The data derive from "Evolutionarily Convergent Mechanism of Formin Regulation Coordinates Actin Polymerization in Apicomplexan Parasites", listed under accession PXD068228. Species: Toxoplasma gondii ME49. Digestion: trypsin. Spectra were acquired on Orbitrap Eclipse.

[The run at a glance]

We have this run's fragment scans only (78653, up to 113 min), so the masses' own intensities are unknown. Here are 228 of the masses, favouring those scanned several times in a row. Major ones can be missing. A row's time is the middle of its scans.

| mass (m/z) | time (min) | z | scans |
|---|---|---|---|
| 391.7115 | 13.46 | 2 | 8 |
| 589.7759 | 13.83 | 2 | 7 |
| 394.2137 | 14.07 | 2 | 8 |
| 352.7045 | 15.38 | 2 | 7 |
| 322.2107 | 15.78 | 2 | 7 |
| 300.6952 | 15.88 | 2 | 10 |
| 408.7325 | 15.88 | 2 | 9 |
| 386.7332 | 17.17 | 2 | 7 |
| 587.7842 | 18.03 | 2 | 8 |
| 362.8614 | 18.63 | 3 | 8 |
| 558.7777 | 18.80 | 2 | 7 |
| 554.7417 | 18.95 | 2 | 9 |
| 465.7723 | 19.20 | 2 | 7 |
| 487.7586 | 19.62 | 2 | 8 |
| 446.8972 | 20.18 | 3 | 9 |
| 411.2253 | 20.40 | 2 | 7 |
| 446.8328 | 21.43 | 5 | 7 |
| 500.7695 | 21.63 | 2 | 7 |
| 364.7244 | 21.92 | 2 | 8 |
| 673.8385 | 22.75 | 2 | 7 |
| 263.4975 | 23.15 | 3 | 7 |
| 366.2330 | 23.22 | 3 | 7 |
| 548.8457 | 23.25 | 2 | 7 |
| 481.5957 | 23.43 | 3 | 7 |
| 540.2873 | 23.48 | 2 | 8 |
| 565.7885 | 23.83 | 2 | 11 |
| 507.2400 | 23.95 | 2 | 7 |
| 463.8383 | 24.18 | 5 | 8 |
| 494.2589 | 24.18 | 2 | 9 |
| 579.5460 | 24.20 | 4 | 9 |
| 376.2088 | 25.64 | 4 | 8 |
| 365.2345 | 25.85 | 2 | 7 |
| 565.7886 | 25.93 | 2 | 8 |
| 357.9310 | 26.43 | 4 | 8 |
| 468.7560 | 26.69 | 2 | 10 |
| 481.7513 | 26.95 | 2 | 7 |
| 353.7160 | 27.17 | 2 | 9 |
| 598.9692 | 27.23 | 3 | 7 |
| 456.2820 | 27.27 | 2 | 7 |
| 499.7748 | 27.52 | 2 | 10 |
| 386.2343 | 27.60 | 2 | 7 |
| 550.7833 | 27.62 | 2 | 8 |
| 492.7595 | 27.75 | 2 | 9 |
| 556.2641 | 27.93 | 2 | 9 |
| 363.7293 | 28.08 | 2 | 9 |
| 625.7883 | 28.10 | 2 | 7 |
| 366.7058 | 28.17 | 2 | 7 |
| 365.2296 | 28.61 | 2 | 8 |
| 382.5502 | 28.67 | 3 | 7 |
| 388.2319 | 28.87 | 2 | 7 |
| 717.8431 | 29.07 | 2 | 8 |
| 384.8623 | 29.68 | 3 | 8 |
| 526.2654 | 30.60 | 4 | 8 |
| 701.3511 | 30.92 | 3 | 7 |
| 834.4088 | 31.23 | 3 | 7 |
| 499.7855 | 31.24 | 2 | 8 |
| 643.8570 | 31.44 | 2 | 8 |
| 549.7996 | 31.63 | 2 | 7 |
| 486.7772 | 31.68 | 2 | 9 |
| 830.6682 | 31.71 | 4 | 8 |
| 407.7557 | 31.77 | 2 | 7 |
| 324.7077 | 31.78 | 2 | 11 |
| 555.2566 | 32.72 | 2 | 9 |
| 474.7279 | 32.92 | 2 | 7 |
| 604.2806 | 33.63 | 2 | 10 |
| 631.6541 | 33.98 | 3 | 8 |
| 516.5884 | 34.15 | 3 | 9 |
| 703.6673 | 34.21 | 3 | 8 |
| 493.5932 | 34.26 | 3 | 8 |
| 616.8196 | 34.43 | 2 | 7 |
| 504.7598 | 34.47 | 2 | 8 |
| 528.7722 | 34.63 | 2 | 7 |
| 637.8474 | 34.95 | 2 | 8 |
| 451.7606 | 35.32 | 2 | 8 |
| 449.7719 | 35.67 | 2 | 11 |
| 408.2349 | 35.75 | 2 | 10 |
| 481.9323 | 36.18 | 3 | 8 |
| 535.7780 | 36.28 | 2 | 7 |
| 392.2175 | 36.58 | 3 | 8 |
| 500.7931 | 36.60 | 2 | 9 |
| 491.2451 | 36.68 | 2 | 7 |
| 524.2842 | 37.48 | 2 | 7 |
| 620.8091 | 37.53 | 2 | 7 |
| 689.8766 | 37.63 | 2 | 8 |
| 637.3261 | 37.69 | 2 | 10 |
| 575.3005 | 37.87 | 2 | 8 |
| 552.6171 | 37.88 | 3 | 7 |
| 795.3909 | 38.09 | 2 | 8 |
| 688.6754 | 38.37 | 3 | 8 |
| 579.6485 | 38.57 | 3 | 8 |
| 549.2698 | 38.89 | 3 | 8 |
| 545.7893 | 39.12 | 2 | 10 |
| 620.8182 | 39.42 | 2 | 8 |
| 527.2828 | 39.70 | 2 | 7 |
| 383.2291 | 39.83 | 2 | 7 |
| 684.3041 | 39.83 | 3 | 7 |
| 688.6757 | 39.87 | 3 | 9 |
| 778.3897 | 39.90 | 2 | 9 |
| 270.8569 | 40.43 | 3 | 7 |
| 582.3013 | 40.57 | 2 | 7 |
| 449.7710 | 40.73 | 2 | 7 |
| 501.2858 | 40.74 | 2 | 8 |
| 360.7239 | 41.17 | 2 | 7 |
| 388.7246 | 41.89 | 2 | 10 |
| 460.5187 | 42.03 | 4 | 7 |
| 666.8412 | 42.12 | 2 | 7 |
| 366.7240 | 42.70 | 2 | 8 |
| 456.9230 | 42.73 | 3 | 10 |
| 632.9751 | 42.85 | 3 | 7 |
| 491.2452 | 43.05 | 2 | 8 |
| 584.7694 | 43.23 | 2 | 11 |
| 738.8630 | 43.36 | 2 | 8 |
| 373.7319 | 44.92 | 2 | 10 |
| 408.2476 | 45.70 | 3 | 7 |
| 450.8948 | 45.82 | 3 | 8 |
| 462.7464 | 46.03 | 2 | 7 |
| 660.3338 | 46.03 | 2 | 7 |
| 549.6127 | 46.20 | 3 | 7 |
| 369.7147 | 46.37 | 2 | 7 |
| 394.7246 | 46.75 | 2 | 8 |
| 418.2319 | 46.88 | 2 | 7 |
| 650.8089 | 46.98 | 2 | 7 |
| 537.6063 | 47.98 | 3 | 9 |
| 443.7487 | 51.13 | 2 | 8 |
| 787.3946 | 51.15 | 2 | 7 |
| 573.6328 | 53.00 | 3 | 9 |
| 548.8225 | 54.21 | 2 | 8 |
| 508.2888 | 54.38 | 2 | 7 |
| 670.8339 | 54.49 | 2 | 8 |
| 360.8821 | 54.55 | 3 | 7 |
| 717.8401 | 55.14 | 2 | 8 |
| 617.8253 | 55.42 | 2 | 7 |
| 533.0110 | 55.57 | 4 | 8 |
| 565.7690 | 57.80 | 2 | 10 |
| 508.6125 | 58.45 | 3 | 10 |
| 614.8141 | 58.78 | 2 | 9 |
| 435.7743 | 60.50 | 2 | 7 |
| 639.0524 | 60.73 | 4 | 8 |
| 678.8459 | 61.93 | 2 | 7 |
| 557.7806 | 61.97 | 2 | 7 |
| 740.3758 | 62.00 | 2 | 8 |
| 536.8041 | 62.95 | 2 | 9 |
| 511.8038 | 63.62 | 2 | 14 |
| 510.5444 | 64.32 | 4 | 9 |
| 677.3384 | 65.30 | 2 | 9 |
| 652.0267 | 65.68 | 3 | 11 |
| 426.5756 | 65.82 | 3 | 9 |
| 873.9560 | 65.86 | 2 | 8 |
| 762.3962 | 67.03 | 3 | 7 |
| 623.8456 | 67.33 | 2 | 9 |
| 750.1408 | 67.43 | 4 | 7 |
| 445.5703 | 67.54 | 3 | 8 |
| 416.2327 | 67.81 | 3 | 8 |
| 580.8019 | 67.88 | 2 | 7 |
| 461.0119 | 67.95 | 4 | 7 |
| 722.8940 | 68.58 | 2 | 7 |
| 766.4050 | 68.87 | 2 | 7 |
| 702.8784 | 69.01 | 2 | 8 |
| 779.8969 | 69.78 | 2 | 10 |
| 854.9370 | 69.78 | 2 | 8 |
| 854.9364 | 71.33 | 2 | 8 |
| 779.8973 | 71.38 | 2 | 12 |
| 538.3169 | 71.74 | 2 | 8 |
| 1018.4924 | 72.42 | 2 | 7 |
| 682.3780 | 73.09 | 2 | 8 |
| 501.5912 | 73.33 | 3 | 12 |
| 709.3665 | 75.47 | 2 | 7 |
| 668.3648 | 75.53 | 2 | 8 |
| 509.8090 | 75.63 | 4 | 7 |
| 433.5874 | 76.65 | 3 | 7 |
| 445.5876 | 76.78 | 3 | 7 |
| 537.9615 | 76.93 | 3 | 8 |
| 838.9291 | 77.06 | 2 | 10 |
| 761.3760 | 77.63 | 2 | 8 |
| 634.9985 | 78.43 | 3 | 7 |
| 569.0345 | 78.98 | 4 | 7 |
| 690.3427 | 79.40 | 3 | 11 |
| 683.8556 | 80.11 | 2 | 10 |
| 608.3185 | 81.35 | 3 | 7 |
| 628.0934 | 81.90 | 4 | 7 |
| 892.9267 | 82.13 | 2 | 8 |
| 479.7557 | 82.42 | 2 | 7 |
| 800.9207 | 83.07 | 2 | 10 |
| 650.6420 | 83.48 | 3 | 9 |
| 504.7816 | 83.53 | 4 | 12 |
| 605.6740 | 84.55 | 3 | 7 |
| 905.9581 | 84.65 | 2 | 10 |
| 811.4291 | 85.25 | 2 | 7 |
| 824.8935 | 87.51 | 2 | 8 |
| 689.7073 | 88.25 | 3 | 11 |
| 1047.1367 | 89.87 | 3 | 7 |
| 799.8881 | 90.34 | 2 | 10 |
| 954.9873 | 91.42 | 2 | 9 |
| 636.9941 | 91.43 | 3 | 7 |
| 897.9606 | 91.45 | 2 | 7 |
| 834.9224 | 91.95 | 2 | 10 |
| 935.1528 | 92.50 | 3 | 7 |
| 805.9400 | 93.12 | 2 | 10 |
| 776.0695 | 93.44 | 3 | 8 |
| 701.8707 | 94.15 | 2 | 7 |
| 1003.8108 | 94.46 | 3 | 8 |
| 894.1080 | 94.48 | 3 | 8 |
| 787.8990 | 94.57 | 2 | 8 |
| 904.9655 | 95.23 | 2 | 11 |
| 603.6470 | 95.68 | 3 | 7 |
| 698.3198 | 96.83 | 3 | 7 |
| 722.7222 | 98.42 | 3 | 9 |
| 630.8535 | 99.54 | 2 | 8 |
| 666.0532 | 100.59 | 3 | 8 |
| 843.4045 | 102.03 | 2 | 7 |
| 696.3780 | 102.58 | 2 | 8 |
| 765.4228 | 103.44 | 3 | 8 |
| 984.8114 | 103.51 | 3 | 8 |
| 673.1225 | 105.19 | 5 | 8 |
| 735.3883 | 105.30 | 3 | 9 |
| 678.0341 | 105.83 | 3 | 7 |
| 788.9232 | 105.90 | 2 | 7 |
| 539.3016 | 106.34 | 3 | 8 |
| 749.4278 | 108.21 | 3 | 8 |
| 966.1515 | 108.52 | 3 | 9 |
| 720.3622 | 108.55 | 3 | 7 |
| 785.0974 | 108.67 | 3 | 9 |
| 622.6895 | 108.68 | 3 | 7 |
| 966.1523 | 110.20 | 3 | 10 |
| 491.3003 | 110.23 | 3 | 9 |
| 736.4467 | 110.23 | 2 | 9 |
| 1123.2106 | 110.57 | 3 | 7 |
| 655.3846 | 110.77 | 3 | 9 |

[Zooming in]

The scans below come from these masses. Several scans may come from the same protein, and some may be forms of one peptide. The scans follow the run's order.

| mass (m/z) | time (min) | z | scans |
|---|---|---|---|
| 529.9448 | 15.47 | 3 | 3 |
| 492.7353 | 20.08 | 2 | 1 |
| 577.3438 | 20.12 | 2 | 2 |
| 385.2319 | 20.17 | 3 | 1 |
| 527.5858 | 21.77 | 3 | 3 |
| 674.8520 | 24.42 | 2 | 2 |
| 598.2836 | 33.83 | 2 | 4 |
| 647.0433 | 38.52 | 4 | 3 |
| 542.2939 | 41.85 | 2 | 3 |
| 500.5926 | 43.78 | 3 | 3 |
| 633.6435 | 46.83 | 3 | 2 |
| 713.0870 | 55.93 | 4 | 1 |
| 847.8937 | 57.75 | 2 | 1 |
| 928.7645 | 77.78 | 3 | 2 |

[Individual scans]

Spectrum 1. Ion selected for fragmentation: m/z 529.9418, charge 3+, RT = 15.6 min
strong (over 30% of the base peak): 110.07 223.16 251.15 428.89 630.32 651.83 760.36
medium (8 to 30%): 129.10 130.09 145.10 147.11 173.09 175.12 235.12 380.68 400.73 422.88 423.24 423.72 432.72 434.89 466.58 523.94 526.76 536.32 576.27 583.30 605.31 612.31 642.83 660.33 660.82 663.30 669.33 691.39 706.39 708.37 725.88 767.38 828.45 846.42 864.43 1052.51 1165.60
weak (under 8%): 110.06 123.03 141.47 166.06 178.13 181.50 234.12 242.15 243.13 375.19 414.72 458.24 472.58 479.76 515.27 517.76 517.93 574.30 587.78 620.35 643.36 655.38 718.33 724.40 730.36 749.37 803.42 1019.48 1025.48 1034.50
Best match: HLQLAGAHPSSQGER
Confidence: strong, 90%
Source protein: RNA recognition motif-containing protein (TGRH88_080570, A0A7J6K6E6)
Assigned peaks: 175.12 y1 +R, 576.27 y5, 663.30 y6 +S, 760.36 y7 +P, 380.68 y7 2+, 1025.48 y10 +GAH, 605.31 y12 2+ +LA, 669.33 y13 2+ +Q, 725.88 y14 2+ +L, 251.15 b2 +HL, 620.35 b6, 691.39 b7 +A, 828.45 b8 +H, 414.72 b8 2+, 642.83 b13 2+, 660.33 y13-H2O 2+, 660.82 y13-NH3 2+, 223.16 a2, 523.94 prec-H2O 3+, 235.12 internal HP, 242.15 internal LQ, 110.07 H immonium
Further peaks fit a co-eluting peptide: TAIHLSTPHTASSHK [z=3] - 147.11 y1, 173.09 b2, 423.24 b4, 458.24 y4, 536.32 b5, 630.32 y6, 724.40 b7, 767.38 y7, 864.43 y8, 1052.51 y10, 1165.60 y11

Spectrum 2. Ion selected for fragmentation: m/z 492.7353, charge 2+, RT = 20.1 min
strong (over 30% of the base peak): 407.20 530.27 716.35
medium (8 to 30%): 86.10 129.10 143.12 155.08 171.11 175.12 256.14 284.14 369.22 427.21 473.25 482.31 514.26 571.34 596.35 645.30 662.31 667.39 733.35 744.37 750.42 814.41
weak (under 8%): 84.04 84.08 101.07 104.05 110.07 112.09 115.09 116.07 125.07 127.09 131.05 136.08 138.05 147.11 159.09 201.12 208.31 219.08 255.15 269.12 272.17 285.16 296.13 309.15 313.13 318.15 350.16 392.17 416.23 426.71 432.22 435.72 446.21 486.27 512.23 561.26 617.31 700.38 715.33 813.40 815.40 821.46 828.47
Best match: GGGPWGGGSPR
Confidence: very strong, 99%
Source protein: RNA recognition motif-containing protein (TGRH88_080570, A0A7J6K6E6)
Assigned peaks: 175.12 y1 +R, 272.17 y2 +P, 416.23 y4 +GS, 473.25 y5 +G, 530.27 y6 +G, 716.35 y7 +W, 813.40 y8 +P, 407.20 y8 2+, 435.72 y9 2+ +G, 269.12 b4, 512.23 b6 +WG, 255.15 y2-NH3, 350.16 y7-NH3 2+, 426.71 y9-H2O 2+, 127.09 internal GP-CO, 155.08 internal GP, 256.14 internal PW-CO, 284.14 internal PW, 112.09 R-NH3 immonium, 159.09 W immonium
Further peaks fit a co-eluting peptide: VAM(+15.99)ANLPPR [z=2] - 171.11 b2, 318.15 b3, 369.22 y3, 482.31 y4, 596.35 y5, 667.39 y6

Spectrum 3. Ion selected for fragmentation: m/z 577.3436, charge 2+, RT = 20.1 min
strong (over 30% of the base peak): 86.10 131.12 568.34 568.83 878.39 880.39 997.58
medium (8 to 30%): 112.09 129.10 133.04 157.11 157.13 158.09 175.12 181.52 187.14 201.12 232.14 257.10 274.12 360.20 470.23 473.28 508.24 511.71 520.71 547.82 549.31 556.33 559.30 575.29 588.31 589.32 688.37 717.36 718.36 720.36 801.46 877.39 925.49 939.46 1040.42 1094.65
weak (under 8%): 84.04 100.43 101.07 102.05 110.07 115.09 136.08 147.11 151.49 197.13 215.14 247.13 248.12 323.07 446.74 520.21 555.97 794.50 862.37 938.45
Best match: RPVILSAGAGGR
Confidence: very strong, 99%
Source protein: RNA recognition motif-containing protein (TGRH88_080570, A0A7J6K6E6)
Assigned peaks: 175.12 y1 +R, 232.14 y2 +G, 360.20 y4 +AG, 575.29 y7 +SAG, 688.37 y8 +L, 801.46 y9 +I, 997.58 y11 +PV, 794.50 b8, 157.11 y1-H2O, 158.09 y1-NH3, 568.34 prec-H2O 2+, 568.83 prec-NH3 2+, 86.10 L/I immonium, 112.09 R-NH3 immonium
Further peaks fit a co-eluting peptide: LC(+57.02)C(+57.02)EDIQGR [z=2] - 274.12 b2, 473.28 y4, 588.31 y5, 717.36 y6, 877.39 y7

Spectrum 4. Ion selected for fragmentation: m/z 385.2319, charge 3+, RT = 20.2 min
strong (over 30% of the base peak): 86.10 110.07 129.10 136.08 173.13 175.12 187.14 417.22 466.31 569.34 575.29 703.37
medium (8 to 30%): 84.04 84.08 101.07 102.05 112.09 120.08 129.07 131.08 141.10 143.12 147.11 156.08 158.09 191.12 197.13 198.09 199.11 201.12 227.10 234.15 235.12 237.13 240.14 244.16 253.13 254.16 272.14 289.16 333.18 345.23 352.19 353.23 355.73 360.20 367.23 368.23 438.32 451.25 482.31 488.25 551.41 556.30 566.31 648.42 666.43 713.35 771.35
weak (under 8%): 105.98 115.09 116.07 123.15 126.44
The same neutral mass as scan 3, in a different charge state and at about the same time. Shared peaks include scan 3's y1, y4 and y7.
Best match: RPVILSAGAGGR
Confidence: very strong, 99%
Source protein: RNA recognition motif-containing protein (TGRH88_080570, A0A7J6K6E6)
Assigned peaks: 175.12 y1 +R, 289.16 y3 +GG, 360.20 y4 +A, 417.22 y5 +G, 488.25 y6 +A, 575.29 y7 +S, 254.16 b2 +RP, 353.23 b3 +V, 466.31 b4 +I, 666.43 b6 +LS, 158.09 y1-NH3, 272.14 y3-NH3, 237.13 b2-NH3, 648.42 b6-H2O, 438.32 a4, 86.10 L/I immonium, 112.09 R-NH3 immonium

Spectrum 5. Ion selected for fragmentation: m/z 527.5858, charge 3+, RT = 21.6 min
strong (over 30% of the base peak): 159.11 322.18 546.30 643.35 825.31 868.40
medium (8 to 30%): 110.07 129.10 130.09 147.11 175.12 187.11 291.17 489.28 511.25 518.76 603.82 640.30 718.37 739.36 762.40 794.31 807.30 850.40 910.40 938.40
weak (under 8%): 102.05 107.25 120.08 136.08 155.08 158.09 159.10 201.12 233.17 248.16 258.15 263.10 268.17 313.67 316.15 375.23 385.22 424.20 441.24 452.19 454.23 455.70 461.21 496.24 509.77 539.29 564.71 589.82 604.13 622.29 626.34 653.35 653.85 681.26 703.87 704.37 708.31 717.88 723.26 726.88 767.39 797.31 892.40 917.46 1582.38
Best match: GAEGHGGDSGLPGNSLR
Confidence: very strong, 99%
Source protein: RNA recognition motif-containing protein (TGRH88_080570, A0A7J6K6E6)
Assigned peaks: 175.12 y1 +R, 489.28 y4 +NSL, 546.30 y5 +G, 643.35 y6 +P, 322.18 y6 2+, 452.19 b5, 681.26 b8 +GGD, 825.31 b10 +SG, 938.40 b11 +L, 158.09 y1-NH3, 313.67 y6-NH3 2+, 807.30 b10-H2O, 424.20 a5, 910.40 a11, 155.08 internal PG, 201.12 internal SL, 258.15 internal SGL, 268.17 internal GLP, 102.05 E immonium, 110.07 H immonium

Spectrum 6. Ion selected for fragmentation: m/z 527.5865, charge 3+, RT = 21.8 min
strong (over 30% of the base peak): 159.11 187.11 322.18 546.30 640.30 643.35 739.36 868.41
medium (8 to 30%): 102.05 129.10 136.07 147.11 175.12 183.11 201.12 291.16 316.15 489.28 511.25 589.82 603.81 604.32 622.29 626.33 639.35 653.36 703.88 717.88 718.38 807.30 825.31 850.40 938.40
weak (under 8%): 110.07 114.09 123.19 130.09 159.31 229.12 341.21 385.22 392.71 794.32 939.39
The same precursor as scan 5 and at about the same time. Recurring here: that scan's b10, b11, y1, y4, y5, y6 and y6 2+.
Best match: GAEGHGGDSGLPGNSLR
Confidence: strong, 90%
Source protein: RNA recognition motif-containing protein (TGRH88_080570, A0A7J6K6E6)
Assigned peaks: 175.12 y1 +R, 489.28 y4 +NSL, 546.30 y5 +G, 643.35 y6 +P, 322.18 y6 2+, 825.31 b10, 938.40 b11 +L, 626.33 y6-NH3, 807.30 b10-H2O, 102.05 E immonium, 110.07 H immonium

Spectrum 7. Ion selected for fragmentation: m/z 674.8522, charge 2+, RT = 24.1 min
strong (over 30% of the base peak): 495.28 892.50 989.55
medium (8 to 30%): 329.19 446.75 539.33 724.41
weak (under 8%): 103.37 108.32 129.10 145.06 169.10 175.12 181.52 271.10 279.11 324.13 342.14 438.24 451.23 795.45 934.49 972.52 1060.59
Best match: GSGSAPPAGQPLPGR
Confidence: very strong, 99%
Source protein: RNA recognition motif-containing protein (TGRH88_080570, A0A7J6K6E6)
Assigned peaks: 175.12 y1 +R, 329.19 y3 +PG, 539.33 y5 +PL, 724.41 y7 +GQ, 795.45 y8 +A, 892.50 y9 +P, 446.75 y9 2+, 989.55 y10 +P, 495.28 y10 2+, 1060.59 y11 +A, 145.06 b2 +GS, 438.24 y9-NH3 2+, 972.52 y10-NH3, 271.10 b4-H2O, 342.14 b5-H2O, 169.10 internal AP, 451.23 internal PPAGQ

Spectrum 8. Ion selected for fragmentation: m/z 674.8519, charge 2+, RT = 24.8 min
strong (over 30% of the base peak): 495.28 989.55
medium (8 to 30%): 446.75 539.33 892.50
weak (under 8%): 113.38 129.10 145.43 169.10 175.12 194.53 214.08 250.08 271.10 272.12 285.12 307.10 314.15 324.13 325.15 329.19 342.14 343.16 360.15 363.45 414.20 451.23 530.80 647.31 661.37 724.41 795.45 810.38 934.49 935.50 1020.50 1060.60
Same precursor as scan 7. The peaks in common include that scan's y5, y7, y8, y9, y9 2+, y10, y10 2+ and y11.
Best match: GSGSAPPAGQPLPGR
Confidence: very strong, 99%
Source protein: RNA recognition motif-containing protein (TGRH88_080570, A0A7J6K6E6)
Assigned peaks: 175.12 y1 +R, 329.19 y3 +PG, 539.33 y5 +PL, 724.41 y7 +GQ, 795.45 y8 +A, 892.50 y9 +P, 446.75 y9 2+, 989.55 y10 +P, 495.28 y10 2+, 1060.60 y11 +A, 530.80 y11 2+, 360.15 b5, 810.38 b10, 1020.50 b12 +PL, 271.10 b4-H2O, 342.14 b5-H2O, 169.10 internal AP, 451.23 internal PPAGQ

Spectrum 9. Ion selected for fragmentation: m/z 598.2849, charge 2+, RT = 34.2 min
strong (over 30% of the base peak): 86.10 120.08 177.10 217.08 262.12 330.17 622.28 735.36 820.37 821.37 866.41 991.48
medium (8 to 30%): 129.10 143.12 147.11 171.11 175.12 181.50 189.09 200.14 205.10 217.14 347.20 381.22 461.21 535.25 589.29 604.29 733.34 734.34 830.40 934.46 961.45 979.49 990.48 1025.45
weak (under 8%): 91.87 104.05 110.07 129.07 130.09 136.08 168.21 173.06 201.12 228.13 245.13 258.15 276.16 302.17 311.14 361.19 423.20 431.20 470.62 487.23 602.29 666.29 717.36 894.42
Best match: TDIMLSSSGER
Confidence: very strong, 99%
Source protein: RNA recognition motif-containing protein (TGRH88_080570, A0A7J6K6E6)
Assigned peaks: 175.12 y1 +R, 361.19 y3 +GE, 535.25 y5 +SS, 622.28 y6 +S, 735.36 y7 +L, 866.41 y8 +M, 979.49 y9 +I, 217.08 b2 +TD, 330.17 b3 +I, 461.21 b4 +M, 717.36 y7-H2O, 189.09 a2, 302.17 a3, 201.12 internal LS, 217.14 internal IM-CO, 245.13 internal IM, 86.10 L/I immonium, 104.05 M immonium
Further peaks fit a co-eluting peptide: GFGLSEEQAEK [z=2] - 147.11 y1, 205.10 b2, 262.12 b3, 276.16 y2, 604.29 y5, 733.34 y6, 820.37 y7, 990.48 y9

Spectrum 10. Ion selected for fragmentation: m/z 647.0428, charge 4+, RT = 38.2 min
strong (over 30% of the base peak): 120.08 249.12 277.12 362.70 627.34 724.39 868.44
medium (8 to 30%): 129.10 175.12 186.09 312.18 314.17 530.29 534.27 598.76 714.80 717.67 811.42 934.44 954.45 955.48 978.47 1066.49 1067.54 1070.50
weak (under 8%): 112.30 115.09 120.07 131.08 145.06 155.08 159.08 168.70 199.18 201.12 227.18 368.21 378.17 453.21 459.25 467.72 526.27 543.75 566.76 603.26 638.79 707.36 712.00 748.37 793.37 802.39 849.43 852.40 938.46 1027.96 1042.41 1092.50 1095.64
Best match: FETGPGGRPPEEGGM(+15.99)DSGSPPAFHR
Confidence: very strong, 99%
Source protein: RNA recognition motif-containing protein (TGRH88_080570, A0A7J6K6E6)
Assigned peaks: 175.12 y1 +R, 312.18 y2 +H, 459.25 y3 +F, 530.29 y4 +A, 627.34 y5 +P, 314.17 y5 2+, 724.39 y6 +P, 362.70 y6 2+, 811.42 y7 +S, 868.44 y8 +G, 955.48 y9 +S, 1070.50 y10 +D, 717.67 y21 3+, 277.12 b2 +FE, 378.17 b3 +T, 802.39 b8, 707.36 y6-NH3, 249.12 a2, 131.08 internal TG-CO, 145.06 internal SG, 155.08 internal GP, 159.08 internal TG, 368.21 internal PGGR, 120.08 F immonium

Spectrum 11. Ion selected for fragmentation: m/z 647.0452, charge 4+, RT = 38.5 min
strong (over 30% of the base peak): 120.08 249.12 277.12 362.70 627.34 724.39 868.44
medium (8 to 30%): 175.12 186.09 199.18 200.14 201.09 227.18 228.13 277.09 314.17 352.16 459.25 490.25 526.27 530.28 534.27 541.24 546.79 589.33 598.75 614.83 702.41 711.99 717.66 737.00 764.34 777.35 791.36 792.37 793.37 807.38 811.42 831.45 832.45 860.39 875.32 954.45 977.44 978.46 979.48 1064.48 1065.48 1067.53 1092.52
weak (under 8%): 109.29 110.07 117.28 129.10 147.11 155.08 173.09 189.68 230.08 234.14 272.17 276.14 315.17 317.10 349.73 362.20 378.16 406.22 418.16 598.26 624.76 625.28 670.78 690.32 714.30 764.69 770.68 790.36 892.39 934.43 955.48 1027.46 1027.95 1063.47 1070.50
Same precursor as scan 10 and at about the same time. Shared peaks include that scan's y5 2+, y6, y6 2+, y7, y8, y9, y10 and y21 3+.
Best match: FETGPGGRPPEEGGM(+15.99)DSGSPPAFHR
Confidence: very strong, 99%
Source protein: RNA recognition motif-containing protein (TGRH88_080570, A0A7J6K6E6)
Assigned peaks: 175.12 y1 +R, 459.25 y3 +FH, 530.28 y4 +A, 627.34 y5 +P, 314.17 y5 2+, 724.39 y6 +P, 362.70 y6 2+, 811.42 y7 +S, 406.22 y7 2+, 868.44 y8 +G, 955.48 y9 +S, 1070.50 y10 +D, 892.39 y17 2+, 1027.46 y20 2+ +GGR, 717.66 y21 3+ +P, 277.12 b2 +FE, 378.16 b3 +T, 860.39 y17-CH4SO 2+, 978.46 b10-H2O, 249.12 a2, 155.08 internal GP, 110.07 H immonium, 120.08 F immonium
Further peaks fit a co-eluting peptide: AEIM(+15.99)EIVQQSK [z=2] - 147.11 y1, 201.09 b2, 234.14 y2, 362.20 y3, 589.33 y5, 702.41 y6, 831.45 y7

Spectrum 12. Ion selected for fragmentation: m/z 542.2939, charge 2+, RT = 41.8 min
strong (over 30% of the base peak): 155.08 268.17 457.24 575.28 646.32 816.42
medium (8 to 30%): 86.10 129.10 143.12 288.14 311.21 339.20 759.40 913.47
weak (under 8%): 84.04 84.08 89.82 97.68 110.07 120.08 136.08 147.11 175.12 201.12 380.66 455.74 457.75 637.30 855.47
Best match: GLPGLAPESSR
Confidence: very strong, 99%
Source protein: RNA recognition motif-containing protein (TGRH88_080570, A0A7J6K6E6)
Assigned peaks: 175.12 y1 +R, 575.28 y5, 288.14 y5 2+, 646.32 y6 +A, 759.40 y7 +L, 816.42 y8 +G, 913.47 y9 +P, 457.24 y9 2+, 268.17 b3 +GLP, 143.12 a2, 155.08 internal PG, 339.20 internal PGLA, 84.04 E-H2O immonium, 86.10 L/I immonium

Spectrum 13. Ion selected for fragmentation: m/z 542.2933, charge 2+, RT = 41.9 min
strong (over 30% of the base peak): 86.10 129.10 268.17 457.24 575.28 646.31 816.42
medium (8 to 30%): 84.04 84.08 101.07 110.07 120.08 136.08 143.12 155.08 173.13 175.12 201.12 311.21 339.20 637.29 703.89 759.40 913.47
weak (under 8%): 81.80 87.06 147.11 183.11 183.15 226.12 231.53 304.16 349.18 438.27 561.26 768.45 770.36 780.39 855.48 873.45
The same precursor as scan 12 and at about the same time. Recurring here: that scan's b3, y1, y5, y6, y7, y8, y9 and y9 2+.
Best match: GLPGLAPESSR
Confidence: very strong, 99%
Source protein: RNA recognition motif-containing protein (TGRH88_080570, A0A7J6K6E6)
Assigned peaks: 175.12 y1 +R, 349.18 y3 +SS, 575.28 y5 +PE, 646.31 y6 +A, 759.40 y7 +L, 816.42 y8 +G, 913.47 y9 +P, 457.24 y9 2+, 268.17 b3 +GLP, 438.27 b5 +GL, 143.12 a2, 155.08 internal PG, 339.20 internal PGLA, 84.04 E-H2O immonium, 86.10 L/I immonium

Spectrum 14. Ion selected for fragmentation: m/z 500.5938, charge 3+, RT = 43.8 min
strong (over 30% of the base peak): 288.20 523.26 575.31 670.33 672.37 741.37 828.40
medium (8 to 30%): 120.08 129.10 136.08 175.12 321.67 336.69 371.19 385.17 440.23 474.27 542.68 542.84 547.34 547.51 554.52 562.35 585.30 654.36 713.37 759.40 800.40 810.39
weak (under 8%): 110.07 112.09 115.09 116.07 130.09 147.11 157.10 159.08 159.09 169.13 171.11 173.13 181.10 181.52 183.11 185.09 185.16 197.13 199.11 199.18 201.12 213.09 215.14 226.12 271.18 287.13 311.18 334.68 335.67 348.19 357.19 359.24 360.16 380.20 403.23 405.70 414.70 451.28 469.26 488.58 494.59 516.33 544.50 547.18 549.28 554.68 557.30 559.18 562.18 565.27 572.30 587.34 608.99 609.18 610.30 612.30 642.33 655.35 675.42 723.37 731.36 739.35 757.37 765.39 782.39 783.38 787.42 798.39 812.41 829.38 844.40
Best match: GPRPDFASPTADIR
Confidence: very strong, 99%
Source protein: RNA recognition motif-containing protein (TGRH88_080570, A0A7J6K6E6)
Assigned peaks: 175.12 y1 +R, 288.20 y2 +I, 403.23 y3 +D, 474.27 y4 +A, 575.31 y5 +T, 672.37 y6 +P, 336.69 y6 2+, 759.40 y7 +S, 380.20 y7 2+, 311.18 b3 +GPR, 523.26 b5 +PD, 670.33 b6 +F, 335.67 b6 2+, 741.37 b7 +A, 371.19 b7 2+, 828.40 b8 +S, 414.70 b8 2+, 549.28 b11 2+ +PTA, 271.18 y2-NH3, 557.30 y5-H2O, 654.36 y6-H2O, 655.35 y6-NH3, 810.39 b8-H2O, 405.70 b8-H2O 2+, 642.33 a6, 713.37 a7, 800.40 a8, 494.59 prec-H2O 3+, 157.10 internal SP-CO, 159.08 internal AS, 171.11 internal PT-CO, 181.10 internal PT-H2O, 185.09 internal SP, 199.11 internal PT, 213.09 internal PD, 360.16 internal PDF, 385.17 internal PTAD, 112.09 R-NH3 immonium, 120.08 F immonium

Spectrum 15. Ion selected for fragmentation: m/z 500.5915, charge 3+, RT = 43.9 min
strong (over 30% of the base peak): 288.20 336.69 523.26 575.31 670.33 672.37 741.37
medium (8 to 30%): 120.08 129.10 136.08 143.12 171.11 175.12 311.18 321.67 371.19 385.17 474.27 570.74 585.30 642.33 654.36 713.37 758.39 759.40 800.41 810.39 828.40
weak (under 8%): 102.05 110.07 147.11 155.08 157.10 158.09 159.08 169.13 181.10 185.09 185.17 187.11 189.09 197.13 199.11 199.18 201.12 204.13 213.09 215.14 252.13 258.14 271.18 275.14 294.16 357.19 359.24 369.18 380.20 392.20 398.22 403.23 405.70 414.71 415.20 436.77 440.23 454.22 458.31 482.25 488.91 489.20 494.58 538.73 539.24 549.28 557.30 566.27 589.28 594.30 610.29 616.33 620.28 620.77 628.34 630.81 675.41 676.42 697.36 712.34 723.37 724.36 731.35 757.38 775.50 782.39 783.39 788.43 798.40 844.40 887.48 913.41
Same precursor as scan 14 and at about the same time. The peaks in common include scan 14's y2, y3, y4, y5, y6, y6 2+, y7 and y7 2+.
Best match: GPRPDFASPTADIR
Confidence: very strong, 99%
Source protein: RNA recognition motif-containing protein (TGRH88_080570, A0A7J6K6E6)
Assigned peaks: 175.12 y1 +R, 288.20 y2 +I, 403.23 y3 +D, 474.27 y4 +A, 575.31 y5 +T, 672.37 y6 +P, 336.69 y6 2+, 759.40 y7 +S, 380.20 y7 2+, 155.08 b2 +GP, 311.18 b3 +R, 523.26 b5 +PD, 670.33 b6 +F, 741.37 b7 +A, 371.19 b7 2+, 828.40 b8 +S, 414.71 b8 2+, 549.28 b11 2+ +PTA, 158.09 y1-NH3, 271.18 y2-NH3, 557.30 y5-H2O, 654.36 y6-H2O, 294.16 b3-NH3, 810.39 b8-H2O, 405.70 b8-H2O 2+, 713.37 a7, 800.41 a8, 494.58 prec-H2O 3+, 157.10 internal SP-CO, 159.08 internal AS, 171.11 internal PT-CO, 181.10 internal PT-H2O, 185.09 internal SP, 199.11 internal PT, 213.09 internal PD, 385.17 internal PTAD, 120.08 F immonium, 415.20 b8 2+ isotope

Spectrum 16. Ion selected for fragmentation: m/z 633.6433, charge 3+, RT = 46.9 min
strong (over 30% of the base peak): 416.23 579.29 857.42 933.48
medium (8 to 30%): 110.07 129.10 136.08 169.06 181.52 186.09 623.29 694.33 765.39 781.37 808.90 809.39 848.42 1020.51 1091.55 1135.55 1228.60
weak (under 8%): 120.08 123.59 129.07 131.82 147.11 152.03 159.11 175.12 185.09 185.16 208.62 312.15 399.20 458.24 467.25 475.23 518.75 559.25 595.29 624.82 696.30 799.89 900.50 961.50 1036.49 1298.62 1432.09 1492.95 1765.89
Best match: GQPSGPFHASPASVYPSGR
Confidence: very strong, 99%
Source protein: RNA recognition motif-containing protein (TGRH88_080570, A0A7J6K6E6)
Assigned peaks: 175.12 y1 +R, 416.23 y4 +PSG, 208.62 y4 2+, 579.29 y5 +Y, 765.39 y7 +SV, 933.48 y9 +PA, 467.25 y9 2+, 1020.51 y10 +S, 1091.55 y11 +A, 1228.60 y12 +H, 808.90 y16 2+, 857.42 y17 2+ +P, 186.09 b2 +GQ, 399.20 y4-NH3, 458.24 y9-H2O 2+, 799.89 y16-H2O 2+, 848.42 y17-H2O 2+, 169.06 b2-NH3, 559.25 b12-NH3 2+, 185.09 internal PS, 623.29 internal PSGPFH, 110.07 H immonium, 120.08 F immonium, 136.08 Y immonium

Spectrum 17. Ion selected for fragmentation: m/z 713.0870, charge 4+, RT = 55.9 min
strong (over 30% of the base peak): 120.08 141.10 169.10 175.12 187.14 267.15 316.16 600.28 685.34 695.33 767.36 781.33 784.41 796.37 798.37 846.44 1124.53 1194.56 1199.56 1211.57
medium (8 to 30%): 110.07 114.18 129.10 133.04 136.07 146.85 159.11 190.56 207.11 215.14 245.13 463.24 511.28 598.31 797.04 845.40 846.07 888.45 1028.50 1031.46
Best match: APFFSGSTGTSLTHASTPASC(+57.02)VSSHAGAR
Confidence: strong, 90%
Source protein: RNA recognition motif-containing protein (TGRH88_080570, A0A7J6K6E6)
Assigned peaks: 175.12 y1 +R, 511.28 y5, 598.31 y6 +S, 685.34 y7 +S, 784.41 y8 +V, 1031.46 y10 +SC(+57.02), 1199.56 y12 +PA, 600.28 y12 2+, 798.37 y16 2+, 767.36 y24 3+, 796.37 y25 3+ +S, 845.40 y26 3+ +F, 695.33 y28 4+ +PF, 169.10 b2 +AP, 316.16 b3 +F, 463.24 b4 +F, 141.10 a2, 187.14 internal LT-CO, 215.14 internal LT, 245.13 internal PF, 110.07 H immonium, 120.08 F immonium, 133.04 C(cam) immonium

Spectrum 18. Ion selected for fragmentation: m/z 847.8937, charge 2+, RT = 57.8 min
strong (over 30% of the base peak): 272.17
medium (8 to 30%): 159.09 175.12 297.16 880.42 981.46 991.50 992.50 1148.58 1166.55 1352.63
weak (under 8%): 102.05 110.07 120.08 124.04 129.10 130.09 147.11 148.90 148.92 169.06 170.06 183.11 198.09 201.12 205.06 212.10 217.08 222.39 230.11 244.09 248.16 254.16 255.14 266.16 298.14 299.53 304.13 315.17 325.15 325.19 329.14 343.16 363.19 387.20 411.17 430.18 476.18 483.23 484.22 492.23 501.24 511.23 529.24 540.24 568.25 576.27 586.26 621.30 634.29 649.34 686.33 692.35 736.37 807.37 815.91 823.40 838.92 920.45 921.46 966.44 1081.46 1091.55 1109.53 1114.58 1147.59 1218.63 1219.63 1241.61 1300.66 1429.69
Best match: EGGVWGQTGSSYVDPR
Confidence: very strong, 99%
Source protein: RNA recognition motif-containing protein (TGRH88_080570, A0A7J6K6E6)
Assigned peaks: 175.12 y1 +R, 272.17 y2 +P, 387.20 y3 +D, 649.34 y5 +YV, 736.37 y6 +S, 823.40 y7 +S, 880.42 y8 +G, 981.46 y9 +T, 1109.53 y10 +Q, 1166.55 y11 +G, 1352.63 y12 +W, 244.09 b3 +EGG, 343.16 b4 +V, 529.24 b5 +W, 586.26 b6 +G, 254.16 y2-H2O, 255.14 y2-NH3, 169.06 b2-H2O, 325.15 b4-H2O, 511.23 b5-H2O, 568.25 b6-H2O, 102.05 a1, 315.17 a4, 212.10 internal QT-H2O, 230.11 internal QT, 159.09 W immonium

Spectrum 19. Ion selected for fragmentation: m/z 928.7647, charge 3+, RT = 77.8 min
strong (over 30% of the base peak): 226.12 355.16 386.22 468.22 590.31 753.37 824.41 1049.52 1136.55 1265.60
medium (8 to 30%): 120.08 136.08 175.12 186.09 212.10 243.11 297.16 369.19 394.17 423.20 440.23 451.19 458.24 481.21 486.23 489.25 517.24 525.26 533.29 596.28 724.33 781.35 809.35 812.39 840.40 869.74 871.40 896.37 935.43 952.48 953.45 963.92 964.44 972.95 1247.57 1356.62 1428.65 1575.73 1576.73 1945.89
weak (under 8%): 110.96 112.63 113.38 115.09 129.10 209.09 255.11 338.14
Best match: GGQGSVPQEPGSGAFYESPQAYGFPNR
Confidence: very strong, 99%
Source protein: RNA recognition motif-containing protein (TGRH88_080570, A0A7J6K6E6)
Assigned peaks: 175.12 y1 +R, 386.22 y3 +PN, 533.29 y4 +F, 590.31 y5 +G, 753.37 y6 +Y, 824.41 y7 +A, 952.48 y8 +Q, 1049.52 y9 +P, 525.26 y9 2+, 1136.55 y10 +S, 1265.60 y11 +E, 1428.65 y12 +Y, 1575.73 y13 +F, 972.95 y18 2+, 243.11 b3 +GGQ, 486.23 b6 +GSV, 840.40 b9 +PQE, 1356.62 b15, 369.19 y3-NH3, 935.43 y8-NH3, 1247.57 y11-H2O, 963.92 y18-H2O 2+, 964.44 y18-NH3 2+, 468.22 b6-H2O, 458.24 a6, 812.39 a9, 186.09 internal GQ, 212.10 internal PN, 226.12 internal PQ, 297.16 internal PQA, 355.16 internal PQE, 517.24 internal PQAYG, 120.08 F immonium, 136.08 Y immonium, 1576.73 y13 isotope

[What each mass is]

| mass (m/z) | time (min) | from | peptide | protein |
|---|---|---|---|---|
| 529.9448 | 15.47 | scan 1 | HLQLAGAHPSSQGER | RNA recognition motif-containing protein (A0A7J6K6E6) |
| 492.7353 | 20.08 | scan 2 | GGGPWGGGSPR | RNA recognition motif-containing protein (A0A7J6K6E6) |
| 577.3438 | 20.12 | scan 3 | RPVILSAGAGGR | RNA recognition motif-containing protein (A0A7J6K6E6) |
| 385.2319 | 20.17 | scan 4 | RPVILSAGAGGR | RNA recognition motif-containing protein (A0A7J6K6E6) |
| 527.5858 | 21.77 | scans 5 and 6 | GAEGHGGDSGLPGNSLR | RNA recognition motif-containing protein (A0A7J6K6E6) |
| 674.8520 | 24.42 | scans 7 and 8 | GSGSAPPAGQPLPGR | RNA recognition motif-containing protein (A0A7J6K6E6) |
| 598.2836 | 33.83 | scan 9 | TDIMLSSSGER | RNA recognition motif-containing protein (A0A7J6K6E6) |
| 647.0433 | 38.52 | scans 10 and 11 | FETGPGGRPPEEGGM(+15.99)DSGSPPAFHR | RNA recognition motif-containing protein (A0A7J6K6E6) |
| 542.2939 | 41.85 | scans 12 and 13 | GLPGLAPESSR | RNA recognition motif-containing protein (A0A7J6K6E6) |
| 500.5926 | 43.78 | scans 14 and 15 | GPRPDFASPTADIR | RNA recognition motif-containing protein (A0A7J6K6E6) |
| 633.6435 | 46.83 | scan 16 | GQPSGPFHASPASVYPSGR | RNA recognition motif-containing protein (A0A7J6K6E6) |
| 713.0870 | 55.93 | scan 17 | APFFSGSTGTSLTHASTPASC(+57.02)VSSHAGAR | RNA recognition motif-containing protein (A0A7J6K6E6) |
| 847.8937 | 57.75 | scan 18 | EGGVWGQTGSSYVDPR | RNA recognition motif-containing protein (A0A7J6K6E6) |
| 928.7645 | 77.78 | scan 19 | GGQGSVPQEPGSGAFYESPQAYGFPNR | RNA recognition motif-containing protein (A0A7J6K6E6) |

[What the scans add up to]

- Scans 1, 2, 3, 4, 5, 6, 7, 8, 9, 10, 11, 12, 13, 14, 15, 16, 17, 18 and 19: 13 peptides of RNA recognition motif-containing protein (TGRH88_080570, A0A7J6K6E6). These scans cover residues 311-339, 538-552, 584-602, 640-651, 676-702, 719-743, 774-787, 836-846, 1013-1038, 1214-1229, 1269-1285 and 1328-1338 of its 1374 residues.